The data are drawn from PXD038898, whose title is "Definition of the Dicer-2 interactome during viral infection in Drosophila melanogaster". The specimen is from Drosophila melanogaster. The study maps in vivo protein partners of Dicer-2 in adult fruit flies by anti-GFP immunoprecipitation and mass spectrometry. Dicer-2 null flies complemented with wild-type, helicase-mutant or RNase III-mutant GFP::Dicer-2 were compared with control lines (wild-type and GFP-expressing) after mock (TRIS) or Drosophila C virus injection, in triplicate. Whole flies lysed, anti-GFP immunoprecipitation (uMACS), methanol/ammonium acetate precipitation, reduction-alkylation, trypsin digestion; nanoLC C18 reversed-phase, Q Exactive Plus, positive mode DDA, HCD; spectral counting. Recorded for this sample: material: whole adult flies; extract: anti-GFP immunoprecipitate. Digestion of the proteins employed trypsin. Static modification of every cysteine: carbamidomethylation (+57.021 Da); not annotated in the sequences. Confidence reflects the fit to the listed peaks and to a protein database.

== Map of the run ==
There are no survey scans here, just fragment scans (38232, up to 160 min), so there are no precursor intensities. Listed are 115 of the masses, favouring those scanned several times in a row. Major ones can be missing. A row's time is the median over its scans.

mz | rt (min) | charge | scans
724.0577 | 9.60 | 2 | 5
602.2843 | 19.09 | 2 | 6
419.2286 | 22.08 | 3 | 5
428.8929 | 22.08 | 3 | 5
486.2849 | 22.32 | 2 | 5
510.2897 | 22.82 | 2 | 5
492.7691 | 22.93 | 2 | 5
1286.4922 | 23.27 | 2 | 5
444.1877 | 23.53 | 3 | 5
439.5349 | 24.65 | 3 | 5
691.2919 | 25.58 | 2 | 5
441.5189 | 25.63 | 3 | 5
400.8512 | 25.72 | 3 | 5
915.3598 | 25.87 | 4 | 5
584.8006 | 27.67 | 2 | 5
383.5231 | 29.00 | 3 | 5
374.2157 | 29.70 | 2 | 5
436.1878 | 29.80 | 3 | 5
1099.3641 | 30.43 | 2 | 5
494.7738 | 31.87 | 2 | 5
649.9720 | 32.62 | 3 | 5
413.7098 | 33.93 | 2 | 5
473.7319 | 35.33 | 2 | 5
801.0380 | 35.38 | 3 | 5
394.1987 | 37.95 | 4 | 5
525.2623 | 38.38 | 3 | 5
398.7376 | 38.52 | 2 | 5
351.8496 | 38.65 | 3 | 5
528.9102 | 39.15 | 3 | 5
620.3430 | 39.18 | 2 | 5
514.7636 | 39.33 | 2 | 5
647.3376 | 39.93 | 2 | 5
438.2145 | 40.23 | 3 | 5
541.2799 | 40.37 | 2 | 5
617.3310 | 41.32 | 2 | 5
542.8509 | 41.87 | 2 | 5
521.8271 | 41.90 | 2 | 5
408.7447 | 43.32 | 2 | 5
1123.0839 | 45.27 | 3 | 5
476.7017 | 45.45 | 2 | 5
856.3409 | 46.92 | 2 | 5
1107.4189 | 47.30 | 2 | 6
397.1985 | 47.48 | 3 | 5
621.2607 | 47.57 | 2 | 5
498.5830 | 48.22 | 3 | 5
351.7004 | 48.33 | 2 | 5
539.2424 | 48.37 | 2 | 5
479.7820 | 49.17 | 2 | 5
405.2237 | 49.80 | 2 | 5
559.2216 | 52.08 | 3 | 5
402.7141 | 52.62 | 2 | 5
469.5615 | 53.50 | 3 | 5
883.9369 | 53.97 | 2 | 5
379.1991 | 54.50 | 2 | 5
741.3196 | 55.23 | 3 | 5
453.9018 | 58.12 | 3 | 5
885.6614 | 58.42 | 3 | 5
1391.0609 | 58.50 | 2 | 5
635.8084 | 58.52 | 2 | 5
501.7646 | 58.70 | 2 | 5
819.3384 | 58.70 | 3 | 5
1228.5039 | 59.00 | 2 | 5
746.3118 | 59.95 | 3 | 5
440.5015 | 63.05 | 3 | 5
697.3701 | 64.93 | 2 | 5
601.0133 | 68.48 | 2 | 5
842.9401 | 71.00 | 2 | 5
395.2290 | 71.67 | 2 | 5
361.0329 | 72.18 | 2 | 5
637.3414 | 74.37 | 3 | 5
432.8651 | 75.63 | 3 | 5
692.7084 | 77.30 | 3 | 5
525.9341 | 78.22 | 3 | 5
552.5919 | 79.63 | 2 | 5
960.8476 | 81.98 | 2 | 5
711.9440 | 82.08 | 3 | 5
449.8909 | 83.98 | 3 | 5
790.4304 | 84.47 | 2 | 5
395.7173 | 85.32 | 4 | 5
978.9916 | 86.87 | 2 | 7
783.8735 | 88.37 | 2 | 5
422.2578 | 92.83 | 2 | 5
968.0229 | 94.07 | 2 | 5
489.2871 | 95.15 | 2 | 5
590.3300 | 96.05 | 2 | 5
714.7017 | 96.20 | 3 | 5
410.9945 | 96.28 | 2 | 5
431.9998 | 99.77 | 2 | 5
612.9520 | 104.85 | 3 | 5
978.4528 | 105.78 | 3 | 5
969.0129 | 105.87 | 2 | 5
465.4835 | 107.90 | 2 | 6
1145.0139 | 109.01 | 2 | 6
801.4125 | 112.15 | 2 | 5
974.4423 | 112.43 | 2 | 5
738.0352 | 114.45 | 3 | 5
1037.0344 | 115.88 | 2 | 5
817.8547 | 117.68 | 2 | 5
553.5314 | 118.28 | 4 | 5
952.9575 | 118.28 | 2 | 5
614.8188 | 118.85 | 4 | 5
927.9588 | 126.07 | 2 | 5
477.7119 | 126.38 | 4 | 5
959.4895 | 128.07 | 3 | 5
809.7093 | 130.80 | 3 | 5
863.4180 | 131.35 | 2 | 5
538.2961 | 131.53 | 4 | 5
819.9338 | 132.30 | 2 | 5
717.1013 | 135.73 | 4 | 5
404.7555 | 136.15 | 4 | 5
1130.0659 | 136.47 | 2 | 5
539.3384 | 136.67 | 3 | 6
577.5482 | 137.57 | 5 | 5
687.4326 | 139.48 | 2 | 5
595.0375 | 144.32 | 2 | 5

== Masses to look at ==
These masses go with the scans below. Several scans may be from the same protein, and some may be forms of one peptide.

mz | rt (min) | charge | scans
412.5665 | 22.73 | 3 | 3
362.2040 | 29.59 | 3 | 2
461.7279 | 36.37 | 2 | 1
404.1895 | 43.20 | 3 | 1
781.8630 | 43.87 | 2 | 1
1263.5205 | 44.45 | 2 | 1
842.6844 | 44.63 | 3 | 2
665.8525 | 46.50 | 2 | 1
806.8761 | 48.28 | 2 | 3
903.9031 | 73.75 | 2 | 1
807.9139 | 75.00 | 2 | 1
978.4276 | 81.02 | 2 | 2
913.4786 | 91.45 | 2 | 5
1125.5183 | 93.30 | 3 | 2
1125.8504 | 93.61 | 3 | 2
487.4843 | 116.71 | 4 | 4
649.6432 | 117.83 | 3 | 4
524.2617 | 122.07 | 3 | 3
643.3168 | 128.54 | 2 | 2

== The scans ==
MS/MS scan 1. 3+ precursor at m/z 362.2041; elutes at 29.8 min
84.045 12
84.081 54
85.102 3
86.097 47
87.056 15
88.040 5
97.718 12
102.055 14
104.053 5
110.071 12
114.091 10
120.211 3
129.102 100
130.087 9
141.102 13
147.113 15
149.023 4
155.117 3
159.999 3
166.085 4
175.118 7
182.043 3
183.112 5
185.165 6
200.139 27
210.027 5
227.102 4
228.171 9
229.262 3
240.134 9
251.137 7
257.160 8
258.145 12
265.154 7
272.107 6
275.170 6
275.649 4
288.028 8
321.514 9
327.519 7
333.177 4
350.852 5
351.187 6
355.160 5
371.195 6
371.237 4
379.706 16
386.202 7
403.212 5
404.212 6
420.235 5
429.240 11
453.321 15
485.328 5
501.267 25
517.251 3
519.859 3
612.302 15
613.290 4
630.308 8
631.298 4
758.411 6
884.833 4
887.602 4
Annotated peaks:
- 147.113: y1
- 275.170: y2
- 404.212: y3
- 501.267: y4
- 251.137: y4++
- 630.308: y5
- 758.411: y6
- 379.706: y6++
- 429.240: y7++
- 129.102: y1-H2O
- 130.087: y1-NH3
- 257.160: y2-H2O
- 258.145: y2-NH3
- 386.202: y3-H2O
- 612.302: y5-H2O
- 371.195: y6-NH3++
- 420.235: y7-H2O++
- 87.056: a1
- 200.139: a2
- 355.160: internal-PEQ
- 84.045: imm. E-H2O
- 84.081: imm. K-NH3
- 86.097: imm. L/I
- 102.055: imm. E
Suggested sequence: NLVKEPEQK
Confidence: 99%
From: LD38910p (Dmel\CG8441, Q7K1V1)

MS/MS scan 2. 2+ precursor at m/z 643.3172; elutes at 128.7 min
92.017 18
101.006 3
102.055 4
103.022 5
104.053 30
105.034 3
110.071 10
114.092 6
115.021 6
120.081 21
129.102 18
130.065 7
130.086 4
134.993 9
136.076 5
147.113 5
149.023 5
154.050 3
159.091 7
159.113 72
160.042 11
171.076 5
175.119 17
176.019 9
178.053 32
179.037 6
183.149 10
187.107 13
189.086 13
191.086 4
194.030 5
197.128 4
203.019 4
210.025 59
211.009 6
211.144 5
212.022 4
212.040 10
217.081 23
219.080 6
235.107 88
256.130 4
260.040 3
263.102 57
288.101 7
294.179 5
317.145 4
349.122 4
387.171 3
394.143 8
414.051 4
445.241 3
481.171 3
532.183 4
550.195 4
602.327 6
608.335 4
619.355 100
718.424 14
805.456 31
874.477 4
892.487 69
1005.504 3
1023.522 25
Annotated peaks:
- 175.119: y1
- 619.355: y5
- 718.424: y6
- 805.456: y7
- 892.487: y8
- 1023.522: y9
- 263.102: b2
- 394.143: b3
- 481.171: b4
- 602.327: y5-NH3
- 874.477: y8-H2O
- 550.195: b5-H2O
- 235.107: a2
- 159.113: internal-SV-CO
- 187.107: internal-SV
- 191.086: internal-MS-CO
- 197.128: internal-VP
- 219.080: internal-MS
- 445.241: internal-VPTF
- 104.053: imm. M
- 120.081: imm. F
Suggested sequence: DFMSSVPTFVR
Confidence: 99%
From: LD38910p (Dmel\CG8441, Q7K1V1)

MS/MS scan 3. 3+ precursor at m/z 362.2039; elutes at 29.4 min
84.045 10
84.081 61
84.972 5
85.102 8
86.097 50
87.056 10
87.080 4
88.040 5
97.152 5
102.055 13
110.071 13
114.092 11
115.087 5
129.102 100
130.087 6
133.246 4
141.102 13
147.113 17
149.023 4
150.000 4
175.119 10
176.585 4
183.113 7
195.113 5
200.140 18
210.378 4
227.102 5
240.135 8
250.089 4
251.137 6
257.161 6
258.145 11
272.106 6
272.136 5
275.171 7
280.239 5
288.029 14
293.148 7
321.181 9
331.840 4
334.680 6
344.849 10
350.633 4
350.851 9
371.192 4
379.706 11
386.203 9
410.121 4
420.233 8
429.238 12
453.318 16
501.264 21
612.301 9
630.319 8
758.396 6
Same precursor as scan 1 and at about the same time. Shared peaks include scan 1's y1, y2, y4, y4++, y5, y6, y6++ and y7++.
Annotated peaks:
- 147.113: y1
- 275.171: y2
- 501.264: y4
- 251.137: y4++
- 630.319: y5
- 758.396: y6
- 379.706: y6++
- 429.238: y7++
- 129.102: y1-H2O
- 130.087: y1-NH3
- 257.161: y2-H2O
- 258.145: y2-NH3
- 386.203: y3-H2O
- 612.301: y5-H2O
- 371.192: y6-NH3++
- 420.233: y7-H2O++
- 87.056: a1
- 200.140: a2
- 84.045: imm. E-H2O
- 84.081: imm. K-NH3
- 86.097: imm. L/I
- 102.055: imm. E
Suggested sequence: NLVKEPEQK
Confidence: 99%
From: LD38910p (Dmel\CG8441, Q7K1V1)

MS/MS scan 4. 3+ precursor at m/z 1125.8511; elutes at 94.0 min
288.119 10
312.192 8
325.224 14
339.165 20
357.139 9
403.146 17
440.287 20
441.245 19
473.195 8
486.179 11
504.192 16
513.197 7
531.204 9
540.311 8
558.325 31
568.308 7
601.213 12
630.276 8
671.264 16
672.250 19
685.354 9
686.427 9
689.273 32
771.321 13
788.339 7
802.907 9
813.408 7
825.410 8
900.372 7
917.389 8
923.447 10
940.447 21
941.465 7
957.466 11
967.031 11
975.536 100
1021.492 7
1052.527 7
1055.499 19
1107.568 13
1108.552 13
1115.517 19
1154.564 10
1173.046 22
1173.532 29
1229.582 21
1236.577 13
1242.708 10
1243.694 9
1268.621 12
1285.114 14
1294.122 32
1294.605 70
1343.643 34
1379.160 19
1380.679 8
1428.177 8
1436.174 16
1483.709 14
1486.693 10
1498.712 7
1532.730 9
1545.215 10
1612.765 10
Annotated peaks:
- 312.192: y3
- 440.287: y4
- 1055.499: y9
- 1154.564: y10
- 1268.621: y11
- 1483.709: y13
- 1612.765: y14
- 1021.492: y18++
- 1115.517: y20++
- 1173.046: y21++
- 1229.582: y22++
- 1294.122: y23++
- 1343.643: y24++
- 1379.160: y25++
- 1436.174: y26++
- 1486.693: y27++
- 288.119: b3
- 403.146: b4
- 504.192: b5
- 689.273: b7
- 788.339: b8
- 917.389: b9
- 923.447: y8-NH3
- 1285.114: y23-H2O++
- 486.179: b5-H2O
- 601.213: b6-NH3
- 671.264: b7-H2O
- 672.250: b7-NH3
- 771.321: b8-NH3
- 900.372: b9-NH3
- 325.224: internal-KPV
Suggested sequence: SAEDTNAVELDSTEATKESQNVDQEQDKPVP selected as M+1
Confidence: 99%
From: LD38910p (Dmel\CG8441, Q7K1V1)

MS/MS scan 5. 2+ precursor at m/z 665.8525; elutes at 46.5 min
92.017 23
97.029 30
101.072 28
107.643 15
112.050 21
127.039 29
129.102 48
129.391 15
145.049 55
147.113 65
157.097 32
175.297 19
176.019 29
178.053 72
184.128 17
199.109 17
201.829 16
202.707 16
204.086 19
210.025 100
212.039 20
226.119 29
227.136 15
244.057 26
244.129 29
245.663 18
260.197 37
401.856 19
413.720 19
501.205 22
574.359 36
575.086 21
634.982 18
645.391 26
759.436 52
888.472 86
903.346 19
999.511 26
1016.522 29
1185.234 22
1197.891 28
Annotated peaks:
- 147.113: y1
- 260.197: y2
- 574.359: y6
- 645.391: y7
- 759.436: y8
- 888.472: y9
- 157.097: b2
- 244.129: b3
- 999.511: y10-NH3
- 226.119: b3-H2O
- 129.102: a2
- 101.072: imm. Q
Suggested sequence: VGSAQENAGGTVLK
Confidence: 99%
From: trypsin (CG17242, Q4V679)

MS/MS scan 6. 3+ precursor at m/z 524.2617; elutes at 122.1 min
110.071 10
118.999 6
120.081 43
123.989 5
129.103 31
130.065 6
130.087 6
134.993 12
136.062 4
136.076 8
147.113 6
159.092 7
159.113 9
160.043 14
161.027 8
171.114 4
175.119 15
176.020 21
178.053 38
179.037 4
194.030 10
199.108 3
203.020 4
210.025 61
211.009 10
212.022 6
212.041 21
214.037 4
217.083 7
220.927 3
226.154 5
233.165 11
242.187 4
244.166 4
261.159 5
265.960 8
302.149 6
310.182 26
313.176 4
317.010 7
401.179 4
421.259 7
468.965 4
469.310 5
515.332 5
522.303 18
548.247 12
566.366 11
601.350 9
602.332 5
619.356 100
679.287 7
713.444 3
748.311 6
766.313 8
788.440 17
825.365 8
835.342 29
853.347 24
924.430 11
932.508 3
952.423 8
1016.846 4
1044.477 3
Relative to scan 2, the neutral mass is about 285.14 Da heavier. The peaks in common include scan 2's y1 and y5. Moved by the same mass: scan 2's b2 to 548.247 (b4 here), b3 to 679.287 (b5 here), b4 to 766.313 (b6 here).
Annotated peaks:
- 175.119: y1
- 421.259: y3
- 522.303: y4
- 619.356: y5
- 310.182: y5++
- 401.179: b3
- 548.247: b4
- 679.287: b5
- 766.313: b6
- 853.347: b7
- 952.423: b8
- 601.350: y5-H2O
- 602.332: y5-NH3
- 748.311: b6-H2O
- 835.342: b7-H2O
- 924.430: a8
- 171.114: internal-PT-CO
- 199.108: internal-PT
- 120.081: imm. F
Suggested sequence: ERDFMSSVPTFVR
Confidence: 99%
From: LD38910p (Dmel\CG8441, Q7K1V1)

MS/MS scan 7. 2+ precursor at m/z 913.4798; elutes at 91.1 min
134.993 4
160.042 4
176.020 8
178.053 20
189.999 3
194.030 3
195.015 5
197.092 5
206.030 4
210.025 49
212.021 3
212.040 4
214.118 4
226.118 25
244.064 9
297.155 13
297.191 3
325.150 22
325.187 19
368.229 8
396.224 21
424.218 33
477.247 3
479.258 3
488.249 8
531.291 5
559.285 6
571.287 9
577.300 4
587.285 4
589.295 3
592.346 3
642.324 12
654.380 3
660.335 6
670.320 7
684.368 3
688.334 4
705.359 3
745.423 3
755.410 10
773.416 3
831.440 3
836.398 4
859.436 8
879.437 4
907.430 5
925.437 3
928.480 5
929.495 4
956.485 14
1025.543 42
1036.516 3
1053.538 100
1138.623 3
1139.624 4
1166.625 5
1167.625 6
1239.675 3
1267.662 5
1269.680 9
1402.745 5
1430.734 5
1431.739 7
Annotated peaks: none made
Suggested sequence: unidentified

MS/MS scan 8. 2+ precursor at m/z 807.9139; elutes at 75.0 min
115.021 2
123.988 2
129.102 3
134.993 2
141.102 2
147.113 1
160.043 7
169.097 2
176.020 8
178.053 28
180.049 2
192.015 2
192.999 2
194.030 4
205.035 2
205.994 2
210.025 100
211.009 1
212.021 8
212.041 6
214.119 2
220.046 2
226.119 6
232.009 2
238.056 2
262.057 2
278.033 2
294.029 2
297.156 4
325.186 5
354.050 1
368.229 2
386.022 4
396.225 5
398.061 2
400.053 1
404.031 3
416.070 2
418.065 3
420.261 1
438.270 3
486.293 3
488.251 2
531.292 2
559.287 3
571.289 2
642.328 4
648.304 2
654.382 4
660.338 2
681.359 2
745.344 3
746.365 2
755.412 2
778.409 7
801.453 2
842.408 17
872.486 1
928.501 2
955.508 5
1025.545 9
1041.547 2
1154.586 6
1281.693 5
Annotated peaks:
- 660.338: y5
- 842.408: b7
- 571.289: y4-H2O
- 642.328: y5-H2O
- 755.412: y6-H2O
Suggested sequence: AEERQVELAEERR
Confidence: 50%
From: non-specific serine/threonine protein kinase (Nek2, Q9W3N8), if the peptide is right

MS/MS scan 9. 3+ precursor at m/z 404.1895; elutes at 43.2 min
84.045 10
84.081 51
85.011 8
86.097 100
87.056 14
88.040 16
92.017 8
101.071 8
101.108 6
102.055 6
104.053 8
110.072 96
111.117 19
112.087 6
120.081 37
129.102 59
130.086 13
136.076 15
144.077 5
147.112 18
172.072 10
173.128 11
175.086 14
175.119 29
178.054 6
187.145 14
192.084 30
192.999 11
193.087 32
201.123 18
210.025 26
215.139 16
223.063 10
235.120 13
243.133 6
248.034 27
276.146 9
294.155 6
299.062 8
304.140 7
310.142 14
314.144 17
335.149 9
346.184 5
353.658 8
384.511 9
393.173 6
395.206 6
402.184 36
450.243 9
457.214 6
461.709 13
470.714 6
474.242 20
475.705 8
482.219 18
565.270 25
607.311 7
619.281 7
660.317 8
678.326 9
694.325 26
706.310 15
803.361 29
Annotated peaks:
- 175.119: y1
- 335.149: y2
- 482.219: y3
- 619.281: y4
- 310.142: y4++
- 706.310: y5
- 353.658: y5++
- 803.361: y6
- 402.184: y6++
- 470.714: y7++
- 314.144: y7+++
- 172.072: b2
- 461.709: y7-H2O++
- 87.056: a1
- 144.077: a2
- 294.155: internal-GVH
- 110.072: imm. H
- 112.087: imm. R-NH3
- 120.081: imm. F
Suggested sequence: NGVHPSHFCR
Confidence: 99%
From: Small ribosomal subunit protein eS19A (RpS19a, P39018)

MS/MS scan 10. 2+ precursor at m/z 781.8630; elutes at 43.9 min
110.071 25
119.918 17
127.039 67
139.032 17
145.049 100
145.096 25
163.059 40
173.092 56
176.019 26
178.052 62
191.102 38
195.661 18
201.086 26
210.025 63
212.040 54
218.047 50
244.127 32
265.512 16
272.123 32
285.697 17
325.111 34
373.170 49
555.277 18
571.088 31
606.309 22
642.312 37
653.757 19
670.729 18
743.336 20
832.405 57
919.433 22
Annotated peaks:
- 191.102: y2
- 606.309: y6
- 832.405: y8
- 919.433: y9
- 173.092: b2
- 244.127: b3
- 373.170: b4
- 145.096: a2
- 272.123: internal-AAE
- 555.277: internal-PEKAE
Suggested sequence: TAAEAEASPEKAESTA
Confidence: 90%
From: Small ribosomal subunit protein bS16m (mRpS16, Q9V6Y3)

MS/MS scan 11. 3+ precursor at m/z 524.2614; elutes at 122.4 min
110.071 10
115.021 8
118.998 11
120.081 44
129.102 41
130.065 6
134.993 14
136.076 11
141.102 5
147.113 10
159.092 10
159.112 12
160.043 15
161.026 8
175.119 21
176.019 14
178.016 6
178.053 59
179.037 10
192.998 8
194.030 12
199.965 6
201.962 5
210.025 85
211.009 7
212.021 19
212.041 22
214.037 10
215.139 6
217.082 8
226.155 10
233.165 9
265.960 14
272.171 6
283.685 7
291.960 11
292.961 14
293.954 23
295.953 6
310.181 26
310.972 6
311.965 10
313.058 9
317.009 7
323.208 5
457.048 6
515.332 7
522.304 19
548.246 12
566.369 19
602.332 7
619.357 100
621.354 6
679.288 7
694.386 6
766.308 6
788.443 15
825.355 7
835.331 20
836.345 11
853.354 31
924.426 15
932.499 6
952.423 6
Same precursor as scan 6 and at about the same time. Shared peaks include scan 6's b4, b5, b7, b8, y1, y4, y5 and y5++.
Annotated peaks:
- 175.119: y1
- 522.304: y4
- 619.357: y5
- 310.181: y5++
- 548.246: b4
- 679.288: b5
- 853.354: b7
- 952.423: b8
- 602.332: y5-NH3
- 835.331: b7-H2O
- 825.355: a7
- 924.426: a8
- 120.081: imm. F
Suggested sequence: ERDFMSSVPTFVR
Confidence: 99%
From: LD38910p (Dmel\CG8441, Q7K1V1)

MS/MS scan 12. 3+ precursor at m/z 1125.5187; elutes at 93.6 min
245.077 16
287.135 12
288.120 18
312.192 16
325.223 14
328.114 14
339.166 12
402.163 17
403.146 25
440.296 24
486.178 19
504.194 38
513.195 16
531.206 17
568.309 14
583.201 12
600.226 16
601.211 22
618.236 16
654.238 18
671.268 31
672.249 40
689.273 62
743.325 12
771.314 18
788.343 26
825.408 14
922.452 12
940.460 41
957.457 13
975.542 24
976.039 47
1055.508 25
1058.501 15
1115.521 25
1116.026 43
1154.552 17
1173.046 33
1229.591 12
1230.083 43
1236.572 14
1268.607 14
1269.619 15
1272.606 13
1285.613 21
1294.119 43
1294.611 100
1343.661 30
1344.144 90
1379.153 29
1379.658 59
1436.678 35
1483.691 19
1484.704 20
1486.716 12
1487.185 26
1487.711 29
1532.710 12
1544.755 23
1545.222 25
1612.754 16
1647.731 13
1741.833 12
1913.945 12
Annotated peaks:
- 312.192: y3
- 440.296: y4
- 940.460: y8
- 1055.508: y9
- 1154.552: y10
- 1268.607: y11
- 1483.691: y13
- 1612.754: y14
- 1115.521: y20++
- 1173.046: y21++
- 1229.591: y22++
- 1294.119: y23++
- 1343.661: y24++
- 1379.153: y25++
- 1486.716: y27++
- 288.120: b3
- 403.146: b4
- 504.194: b5
- 618.236: b6
- 689.273: b7
- 788.343: b8
- 922.452: y8-H2O
- 1379.658: y12-NH3
- 1285.613: y23-NH3++
- 486.178: b5-H2O
- 600.226: b6-H2O
- 601.211: b6-NH3
- 671.268: b7-H2O
- 672.249: b7-NH3
- 771.314: b8-NH3
- 245.077: internal-ED
- 287.135: internal-TNA
- 325.223: internal-KPV
- 402.163: internal-DTNA
- 1116.026: y20++ M+1
- 1269.619: y11 M+1
- 1294.611: y23++ M+1
- 1484.704: y13 M+1
Suggested sequence: SAEDTNAVELDSTEATKESQNVDQEQDKPVP
Confidence: 99%
From: LD38910p (Dmel\CG8441, Q7K1V1)

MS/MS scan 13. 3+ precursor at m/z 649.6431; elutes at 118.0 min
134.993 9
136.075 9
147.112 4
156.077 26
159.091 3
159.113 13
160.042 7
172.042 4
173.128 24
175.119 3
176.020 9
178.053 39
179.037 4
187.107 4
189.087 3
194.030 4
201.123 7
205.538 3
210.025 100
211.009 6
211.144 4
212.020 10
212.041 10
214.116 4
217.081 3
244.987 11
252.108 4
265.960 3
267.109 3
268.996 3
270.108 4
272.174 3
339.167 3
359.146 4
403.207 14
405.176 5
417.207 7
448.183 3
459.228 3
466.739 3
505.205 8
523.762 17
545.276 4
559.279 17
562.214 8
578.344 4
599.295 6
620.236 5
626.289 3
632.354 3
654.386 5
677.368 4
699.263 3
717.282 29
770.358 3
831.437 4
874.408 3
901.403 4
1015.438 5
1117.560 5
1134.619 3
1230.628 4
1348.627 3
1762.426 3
Annotated peaks:
- 156.077: y1
- 448.183: y3
- 505.205: y4
- 620.236: y5
- 717.282: y6
- 359.146: y6++
- 901.403: y8
- 1015.438: y9
- 626.289: y11++
- 1348.627: y12
- 201.123: b2
- 599.295: b5
- 417.207: b7++
- 466.739: b8++
- 523.762: b9++
- 1117.560: b10
- 559.279: b10++
- 1230.628: b11
- 267.109: y2-H2O
- 699.263: y6-H2O
- 173.128: a2
- 270.108: internal-PDG
- 562.214: internal-PDGYE
- 632.354: internal-PHVNAL
- 136.075: imm. Y
Suggested sequence: SLFHNPHVNALPDGYEH
Confidence: 99%
From: Levy, isoform A (levy, Q9W1N3)

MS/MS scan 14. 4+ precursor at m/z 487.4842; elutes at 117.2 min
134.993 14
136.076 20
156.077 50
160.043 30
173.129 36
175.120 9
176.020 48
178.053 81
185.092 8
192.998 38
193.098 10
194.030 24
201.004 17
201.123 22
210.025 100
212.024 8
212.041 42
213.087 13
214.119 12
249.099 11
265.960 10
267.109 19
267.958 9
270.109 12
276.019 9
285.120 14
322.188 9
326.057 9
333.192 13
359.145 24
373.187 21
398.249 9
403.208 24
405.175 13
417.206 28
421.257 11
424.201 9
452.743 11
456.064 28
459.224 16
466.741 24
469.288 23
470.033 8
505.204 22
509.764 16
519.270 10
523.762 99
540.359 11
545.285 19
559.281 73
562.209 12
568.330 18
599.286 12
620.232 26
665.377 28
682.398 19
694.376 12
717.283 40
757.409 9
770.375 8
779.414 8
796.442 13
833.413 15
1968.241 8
Same neutral mass as scan 13, at another charge. Recurring here: scan 13's b8++, b9++, b10++, y1, y4, y5, y6 and y6++.
Annotated peaks:
- 156.077: y1
- 285.120: y2
- 505.204: y4
- 620.232: y5
- 717.283: y6
- 359.145: y6++
- 201.123: b2
- 417.206: b7++
- 466.741: b8++
- 523.762: b9++
- 559.281: b10++
- 373.187: b10+++
- 267.109: y2-H2O
- 173.129: a2
- 270.109: internal-PDG
- 519.270: internal-PHVNA
- 136.076: imm. Y
Suggested sequence: SLFHNPHVNALPDGYEH
Confidence: 99%
From: Levy, isoform A (levy, Q9W1N3)

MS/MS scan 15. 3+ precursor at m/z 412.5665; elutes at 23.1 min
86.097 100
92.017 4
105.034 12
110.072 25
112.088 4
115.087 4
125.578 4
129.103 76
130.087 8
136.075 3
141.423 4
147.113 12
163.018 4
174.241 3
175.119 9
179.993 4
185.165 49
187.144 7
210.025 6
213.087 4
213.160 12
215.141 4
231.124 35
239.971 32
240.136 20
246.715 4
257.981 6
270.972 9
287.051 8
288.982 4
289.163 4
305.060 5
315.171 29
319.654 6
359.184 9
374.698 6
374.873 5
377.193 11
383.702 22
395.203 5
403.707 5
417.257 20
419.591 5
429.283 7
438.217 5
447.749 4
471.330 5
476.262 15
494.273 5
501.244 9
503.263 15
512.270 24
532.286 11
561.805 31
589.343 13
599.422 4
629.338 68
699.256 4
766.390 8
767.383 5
Annotated peaks:
- 147.113: y1
- 417.257: y4
- 532.286: y5
- 629.338: y6
- 315.171: y6++
- 766.390: y7
- 383.702: y7++
- 447.749: y8++
- 512.270: y9++
- 561.805: y10++
- 374.873: y10+++
- 213.160: b2
- 129.103: y1-H2O
- 130.087: y1-NH3
- 374.698: y7-H2O++
- 503.263: y9-H2O++
- 589.343: b5-H2O
- 185.165: a2
- 213.087: internal-PD
- 377.193: internal-EKH-H2O
- 395.203: internal-EKH
- 494.273: internal-VEKH
- 86.097: imm. L/I
- 110.072: imm. H
- 112.088: imm. R-NH3
Suggested sequence: LVEKHPDGGRK
Confidence: 99%
From: Small ribosomal subunit protein eS19A (RpS19a, P39018)

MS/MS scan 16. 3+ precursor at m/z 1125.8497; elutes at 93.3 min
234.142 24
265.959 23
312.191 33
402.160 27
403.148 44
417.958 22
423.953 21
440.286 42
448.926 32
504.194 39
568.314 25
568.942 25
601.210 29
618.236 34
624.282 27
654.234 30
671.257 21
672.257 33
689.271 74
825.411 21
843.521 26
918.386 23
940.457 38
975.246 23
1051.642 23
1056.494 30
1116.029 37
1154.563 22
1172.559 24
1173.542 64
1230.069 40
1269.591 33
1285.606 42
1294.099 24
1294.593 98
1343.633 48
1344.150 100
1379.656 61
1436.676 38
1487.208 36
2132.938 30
Compared with scan 12, the neutral mass is about 0.99 Da heavier. Shared peaks include scan 12's b4, b5, b6, b7, y3, y4, y8 and y10. Shifted by that mass, divided by the ion's charge: that scan's y11 to 1269.591, y20++ to 1116.029, y21++ to 1173.542, y22++ to 1230.069, y23++ to 1294.593.
Annotated peaks:
- 312.191: y3
- 440.286: y4
- 940.457: y8
- 1154.563: y10
- 1269.591: y11
- 1116.029: y20++
- 1173.542: y21++
- 1230.069: y22++
- 1294.593: y23++
- 1344.150: y24++
- 1379.656: y25++
- 1436.676: y26++
- 1487.208: y27++
- 403.148: b4
- 504.194: b5
- 618.236: b6
- 689.271: b7
- 1285.606: y23-H2O++
- 601.210: b6-NH3
- 671.257: b7-H2O
- 672.257: b7-NH3
- 402.160: internal-DTNA
Suggested sequence: SAEDTNAVELDSTEATKESQN[Deamidated]VDQEQDKPVP
Confidence: 80%
From: LD38910p (Dmel\CG8441, Q7K1V1), if the peptide is right

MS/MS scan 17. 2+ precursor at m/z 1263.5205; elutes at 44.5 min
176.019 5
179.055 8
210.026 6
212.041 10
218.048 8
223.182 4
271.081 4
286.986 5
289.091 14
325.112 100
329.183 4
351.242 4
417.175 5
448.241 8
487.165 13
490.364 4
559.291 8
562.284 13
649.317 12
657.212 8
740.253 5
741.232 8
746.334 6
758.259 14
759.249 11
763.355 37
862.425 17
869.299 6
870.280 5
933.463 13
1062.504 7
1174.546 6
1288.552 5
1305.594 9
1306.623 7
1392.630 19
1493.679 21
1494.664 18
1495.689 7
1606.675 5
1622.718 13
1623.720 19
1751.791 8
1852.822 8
Annotated peaks:
- 448.241: y4
- 562.284: y5
- 649.317: y6
- 763.355: y7
- 862.425: y8
- 933.463: y9
- 1062.504: y10
- 1305.594: y12
- 1392.630: y13
- 1493.679: y14
- 1622.718: y15
- 329.183: y3-H2O
- 746.334: y7-NH3
- 1288.552: y12-NH3
- 657.212: b6-H2O
- 758.259: b7-H2O
- 759.249: b7-NH3
- 417.175: internal-NSNT
- 1623.720: y15 M+1
Suggested sequence: ESDDNNTQETSNEEAVNSNTEAK
Confidence: 99%
From: LD38910p (Dmel\CG8441, Q7K1V1)

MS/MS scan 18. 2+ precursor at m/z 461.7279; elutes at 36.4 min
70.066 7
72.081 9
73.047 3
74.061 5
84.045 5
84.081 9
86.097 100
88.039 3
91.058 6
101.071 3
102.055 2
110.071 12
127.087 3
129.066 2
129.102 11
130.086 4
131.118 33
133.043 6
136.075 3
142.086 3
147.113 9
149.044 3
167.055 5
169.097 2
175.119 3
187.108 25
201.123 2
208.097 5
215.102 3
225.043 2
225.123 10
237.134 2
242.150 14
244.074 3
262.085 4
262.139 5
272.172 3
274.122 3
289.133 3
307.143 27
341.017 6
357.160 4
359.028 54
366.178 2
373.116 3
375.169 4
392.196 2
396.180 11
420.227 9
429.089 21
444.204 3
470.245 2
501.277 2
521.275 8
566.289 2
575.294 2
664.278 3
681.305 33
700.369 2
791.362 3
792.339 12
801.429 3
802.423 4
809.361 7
Annotated peaks:
- 147.113: y1
- 307.143: y2
- 420.227: y3
- 521.275: y4
- 681.305: y5
- 809.361: y6
- 242.150: b2
- 129.102: y1-H2O
- 130.086: y1-NH3
- 289.133: y2-H2O
- 664.278: y5-NH3
- 792.339: y6-NH3
- 396.180: y6-H2O++
- 225.123: b2-NH3
- 244.074: internal-CT-H2O
- 262.085: internal-CT
- 274.122: internal-LC
- 357.160: internal-CTL-H2O
- 375.169: internal-CTL
- 74.061: imm. T
- 84.045: imm. Q-NH3
- 84.081: imm. K-NH3
- 86.097: imm. L/I
- 101.071: imm. Q
- 133.043: imm. C(cam)
Suggested sequence: LQCTLCK
Confidence: 99%
From: Zinc finger protein indra (indra, Q8IRH5)

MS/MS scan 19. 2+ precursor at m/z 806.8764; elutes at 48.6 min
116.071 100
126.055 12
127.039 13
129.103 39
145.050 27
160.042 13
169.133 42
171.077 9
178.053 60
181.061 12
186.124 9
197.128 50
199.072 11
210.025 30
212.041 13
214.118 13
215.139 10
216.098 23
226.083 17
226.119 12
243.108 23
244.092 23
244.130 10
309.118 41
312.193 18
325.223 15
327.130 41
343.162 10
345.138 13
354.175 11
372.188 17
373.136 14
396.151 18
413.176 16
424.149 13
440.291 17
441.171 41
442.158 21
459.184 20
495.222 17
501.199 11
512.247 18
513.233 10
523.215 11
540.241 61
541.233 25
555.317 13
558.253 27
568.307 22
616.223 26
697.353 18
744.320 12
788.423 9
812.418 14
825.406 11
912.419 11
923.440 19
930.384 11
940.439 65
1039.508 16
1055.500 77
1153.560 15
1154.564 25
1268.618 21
Relative to scan 12, this peptide measures about 1761.80 Da lighter. Shared peaks include scan 12's y3, y4, y9, y10 and y11.
Annotated peaks:
- 116.071: y1
- 215.139: y2
- 312.193: y3
- 440.291: y4
- 555.317: y5
- 812.418: y7
- 1055.500: y9
- 1154.564: y10
- 1268.618: y11
- 345.138: b3
- 459.184: b4
- 558.253: b5
- 930.384: b8
- 197.128: y2-H2O
- 923.440: y8-NH3
- 199.072: b2-H2O
- 327.130: b3-H2O
- 441.171: b4-H2O
- 442.158: b4-NH3
- 540.241: b5-H2O
- 541.233: b5-NH3
- 186.124: internal-NV-CO
- 214.118: internal-NV
- 216.098: internal-SQ
- 243.108: internal-QN
- 244.092: internal-DQ
- 244.130: internal-DK
- 325.223: internal-KPV
- 343.162: internal-VDQ
- 372.188: internal-QDK
- 373.136: internal-DQE
- 501.199: internal-DQEQ
Suggested sequence: ESQNVDQEQDKPVP
Confidence: 99%
From: LD38910p (Dmel\CG8441, Q7K1V1)

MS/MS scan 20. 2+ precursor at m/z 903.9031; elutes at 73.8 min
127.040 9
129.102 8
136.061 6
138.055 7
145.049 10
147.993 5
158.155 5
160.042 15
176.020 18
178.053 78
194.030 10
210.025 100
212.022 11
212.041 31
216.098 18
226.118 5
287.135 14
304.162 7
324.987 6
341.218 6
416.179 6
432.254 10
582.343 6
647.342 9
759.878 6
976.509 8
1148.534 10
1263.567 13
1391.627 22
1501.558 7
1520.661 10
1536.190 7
Annotated peaks:
- 304.162: y2
- 647.342: y5
- 976.509: y8
- 1148.534: y10
- 1263.567: y11
- 1391.627: y13
- 1520.661: y14
- 216.098: b2
- 287.135: b3
- 416.179: b4
Suggested sequence: TNAEGADGDSELTLEER
Confidence: 99%
From: SD06668p (Dmel\CG6695, Q9VC54)

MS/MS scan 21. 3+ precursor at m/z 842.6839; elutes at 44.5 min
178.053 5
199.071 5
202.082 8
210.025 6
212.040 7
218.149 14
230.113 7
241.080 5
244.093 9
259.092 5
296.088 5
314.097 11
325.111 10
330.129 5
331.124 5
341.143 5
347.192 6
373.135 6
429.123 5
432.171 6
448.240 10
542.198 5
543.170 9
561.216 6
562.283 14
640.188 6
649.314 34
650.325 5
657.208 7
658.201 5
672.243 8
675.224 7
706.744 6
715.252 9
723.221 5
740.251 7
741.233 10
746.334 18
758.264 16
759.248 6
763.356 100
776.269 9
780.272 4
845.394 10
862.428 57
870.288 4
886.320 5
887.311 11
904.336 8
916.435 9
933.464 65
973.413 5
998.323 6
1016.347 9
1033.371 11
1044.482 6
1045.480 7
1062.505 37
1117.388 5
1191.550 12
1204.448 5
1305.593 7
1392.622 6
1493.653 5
The same neutral mass as scan 17, in a different charge state and at about the same time. Recurring here: scan 17's y5, y6, y7, y8, y9, y10, y12 and y13.
Annotated peaks:
- 218.149: y2
- 347.192: y3
- 448.240: y4
- 562.283: y5
- 649.314: y6
- 763.356: y7
- 862.428: y8
- 933.464: y9
- 1062.505: y10
- 1191.550: y11
- 1305.593: y12
- 1392.622: y13
- 675.224: b6
- 776.269: b7
- 904.336: b8
- 1033.371: b9
- 746.334: y7-NH3
- 845.394: y8-NH3
- 916.435: y9-NH3
- 1045.480: y10-NH3
- 199.071: b2-H2O
- 314.097: b3-H2O
- 429.123: b4-H2O
- 543.170: b5-H2O
- 657.208: b6-H2O
- 658.201: b6-NH3
- 758.264: b7-H2O
- 759.248: b7-NH3
- 886.320: b8-H2O
- 1016.347: b9-NH3
- 1117.388: b10-NH3
- 202.082: internal-SN
- 230.113: internal-TQ
- 241.080: internal-EE-H2O
- 244.093: internal-NE
- 259.092: internal-EE
- 330.129: internal-EEA
- 331.124: internal-SNE
- 373.135: internal-NEE
- 432.171: internal-ETSN
Suggested sequence: ESDDNNTQETSNEEAVNSNTEAK
Confidence: 99%
From: LD38910p (Dmel\CG8441, Q7K1V1)

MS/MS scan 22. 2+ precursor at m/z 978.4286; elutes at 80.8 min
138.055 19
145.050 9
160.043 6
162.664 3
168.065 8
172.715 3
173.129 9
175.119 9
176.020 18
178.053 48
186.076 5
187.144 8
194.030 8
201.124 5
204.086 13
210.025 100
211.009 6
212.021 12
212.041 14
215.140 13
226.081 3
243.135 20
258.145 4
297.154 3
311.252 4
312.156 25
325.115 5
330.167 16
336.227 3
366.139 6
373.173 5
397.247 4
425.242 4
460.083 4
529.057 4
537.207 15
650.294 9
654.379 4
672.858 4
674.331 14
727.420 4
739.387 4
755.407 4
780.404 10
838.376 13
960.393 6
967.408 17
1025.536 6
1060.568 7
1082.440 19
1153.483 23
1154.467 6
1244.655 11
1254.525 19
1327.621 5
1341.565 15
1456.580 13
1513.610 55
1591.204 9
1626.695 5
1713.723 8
Annotated peaks:
- 175.119: y1
- 537.207: y4
- 650.294: y5
- 838.376: y7
- 967.408: y8
- 1082.440: y9
- 1153.483: y10
- 1254.525: y11
- 1341.565: y12
- 1456.580: y13
- 1513.610: y14
- 1626.695: y15
- 1713.723: y16
- 243.135: b2
- 330.167: b3
- 312.156: b3-H2O
- 425.242: b4-H2O
- 215.140: a2
- 173.129: internal-SI-CO
- 201.124: internal-SI
- 258.145: internal-SIG
- 373.173: internal-SIGD
Suggested sequence: LESIGDSTADESTLSCDR
Confidence: 99%
From: Zinc finger protein indra (indra, Q8IRH5)

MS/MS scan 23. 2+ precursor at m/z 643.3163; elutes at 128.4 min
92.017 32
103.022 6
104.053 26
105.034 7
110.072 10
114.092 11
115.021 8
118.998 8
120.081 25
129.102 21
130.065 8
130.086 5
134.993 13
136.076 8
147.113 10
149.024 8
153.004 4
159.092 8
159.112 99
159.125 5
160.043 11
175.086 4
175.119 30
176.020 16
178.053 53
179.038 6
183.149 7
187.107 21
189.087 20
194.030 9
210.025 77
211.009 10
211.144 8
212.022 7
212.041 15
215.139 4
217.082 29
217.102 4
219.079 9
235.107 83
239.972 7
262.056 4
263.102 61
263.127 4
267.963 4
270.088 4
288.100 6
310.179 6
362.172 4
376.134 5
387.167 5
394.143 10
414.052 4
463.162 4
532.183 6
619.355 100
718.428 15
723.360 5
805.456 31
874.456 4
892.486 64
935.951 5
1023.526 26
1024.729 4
Same precursor as scan 2 and at about the same time. Shared peaks include that scan's b2, b3, y1, y5, y6, y7, y8 and y9.
Annotated peaks:
- 175.119: y1
- 619.355: y5
- 310.179: y5++
- 718.428: y6
- 805.456: y7
- 892.486: y8
- 1023.526: y9
- 263.102: b2
- 394.143: b3
- 376.134: b3-H2O
- 463.162: b4-H2O
- 235.107: a2
- 159.112: internal-SV-CO
- 187.107: internal-SV
- 219.079: internal-MS
- 104.053: imm. M
- 120.081: imm. F
Suggested sequence: DFMSSVPTFVR
Confidence: 99%
From: LD38910p (Dmel\CG8441, Q7K1V1)

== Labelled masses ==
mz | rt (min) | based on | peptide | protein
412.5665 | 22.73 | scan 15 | LVEKHPDGGRK | RpS19a
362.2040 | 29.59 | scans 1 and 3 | NLVKEPEQK | LD38910p (Q7K1V1)
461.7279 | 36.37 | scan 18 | LQCTLCK | indra
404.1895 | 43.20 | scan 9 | NGVHPSHFCR | RpS19a
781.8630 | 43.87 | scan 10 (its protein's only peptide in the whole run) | TAAEAEASPEKAESTA | mRpS16 (rests on one peptide)
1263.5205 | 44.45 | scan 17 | ESDDNNTQETSNEEAVNSNTEAK | LD38910p (Q7K1V1)
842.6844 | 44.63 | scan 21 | ESDDNNTQETSNEEAVNSNTEAK | LD38910p (Q7K1V1)
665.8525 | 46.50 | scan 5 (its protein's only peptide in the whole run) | VGSAQENAGGTVLK | trypsin (Q4V679) (rests on one peptide)
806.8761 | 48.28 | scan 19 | ESQNVDQEQDKPVP | LD38910p (Q7K1V1)
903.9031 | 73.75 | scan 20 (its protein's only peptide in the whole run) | TNAEGADGDSELTLEER | SD06668p (Q9VC54) (rests on one peptide)
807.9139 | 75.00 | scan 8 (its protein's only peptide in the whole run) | AEERQVELAEERR (uncertain) | Nek2, if the peptide is right (rests on one peptide)
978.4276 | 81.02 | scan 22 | LESIGDSTADESTLSCDR | indra
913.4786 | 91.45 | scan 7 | not assigned | -
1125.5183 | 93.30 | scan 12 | SAEDTNAVELDSTEATKESQNVDQEQDKPVP | LD38910p (Q7K1V1)
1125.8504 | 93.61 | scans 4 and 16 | SAEDTNAVELDSTEATKESQNVDQEQDKPVP selected as M+1 | LD38910p (Q7K1V1)
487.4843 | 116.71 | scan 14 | SLFHNPHVNALPDGYEH | levy
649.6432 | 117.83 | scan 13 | SLFHNPHVNALPDGYEH | levy
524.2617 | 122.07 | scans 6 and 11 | ERDFMSSVPTFVR | LD38910p (Q7K1V1)
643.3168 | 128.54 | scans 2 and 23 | DFMSSVPTFVR | LD38910p (Q7K1V1)

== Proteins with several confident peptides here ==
- Scans 1, 2, 3, 4, 6, 11, 12, 17, 19, 21 and 23: 6 peptides of LD38910p (Dmel\CG8441, Q7K1V1). These scans cover residues 6-14, 70-82 and 200-253 of its 253 residues. Scan 16 may belong here too.
- Scans 9 and 15: 2 peptides of Small ribosomal subunit protein eS19A (RpS19a, P39018). These scans cover residues 85-94 and 112-122 of its 156 residues.
- Scans 18 and 22: 2 peptides of Zinc finger protein indra (indra, Q8IRH5). These scans cover residues 640-657 and 680-686 of its 733 residues.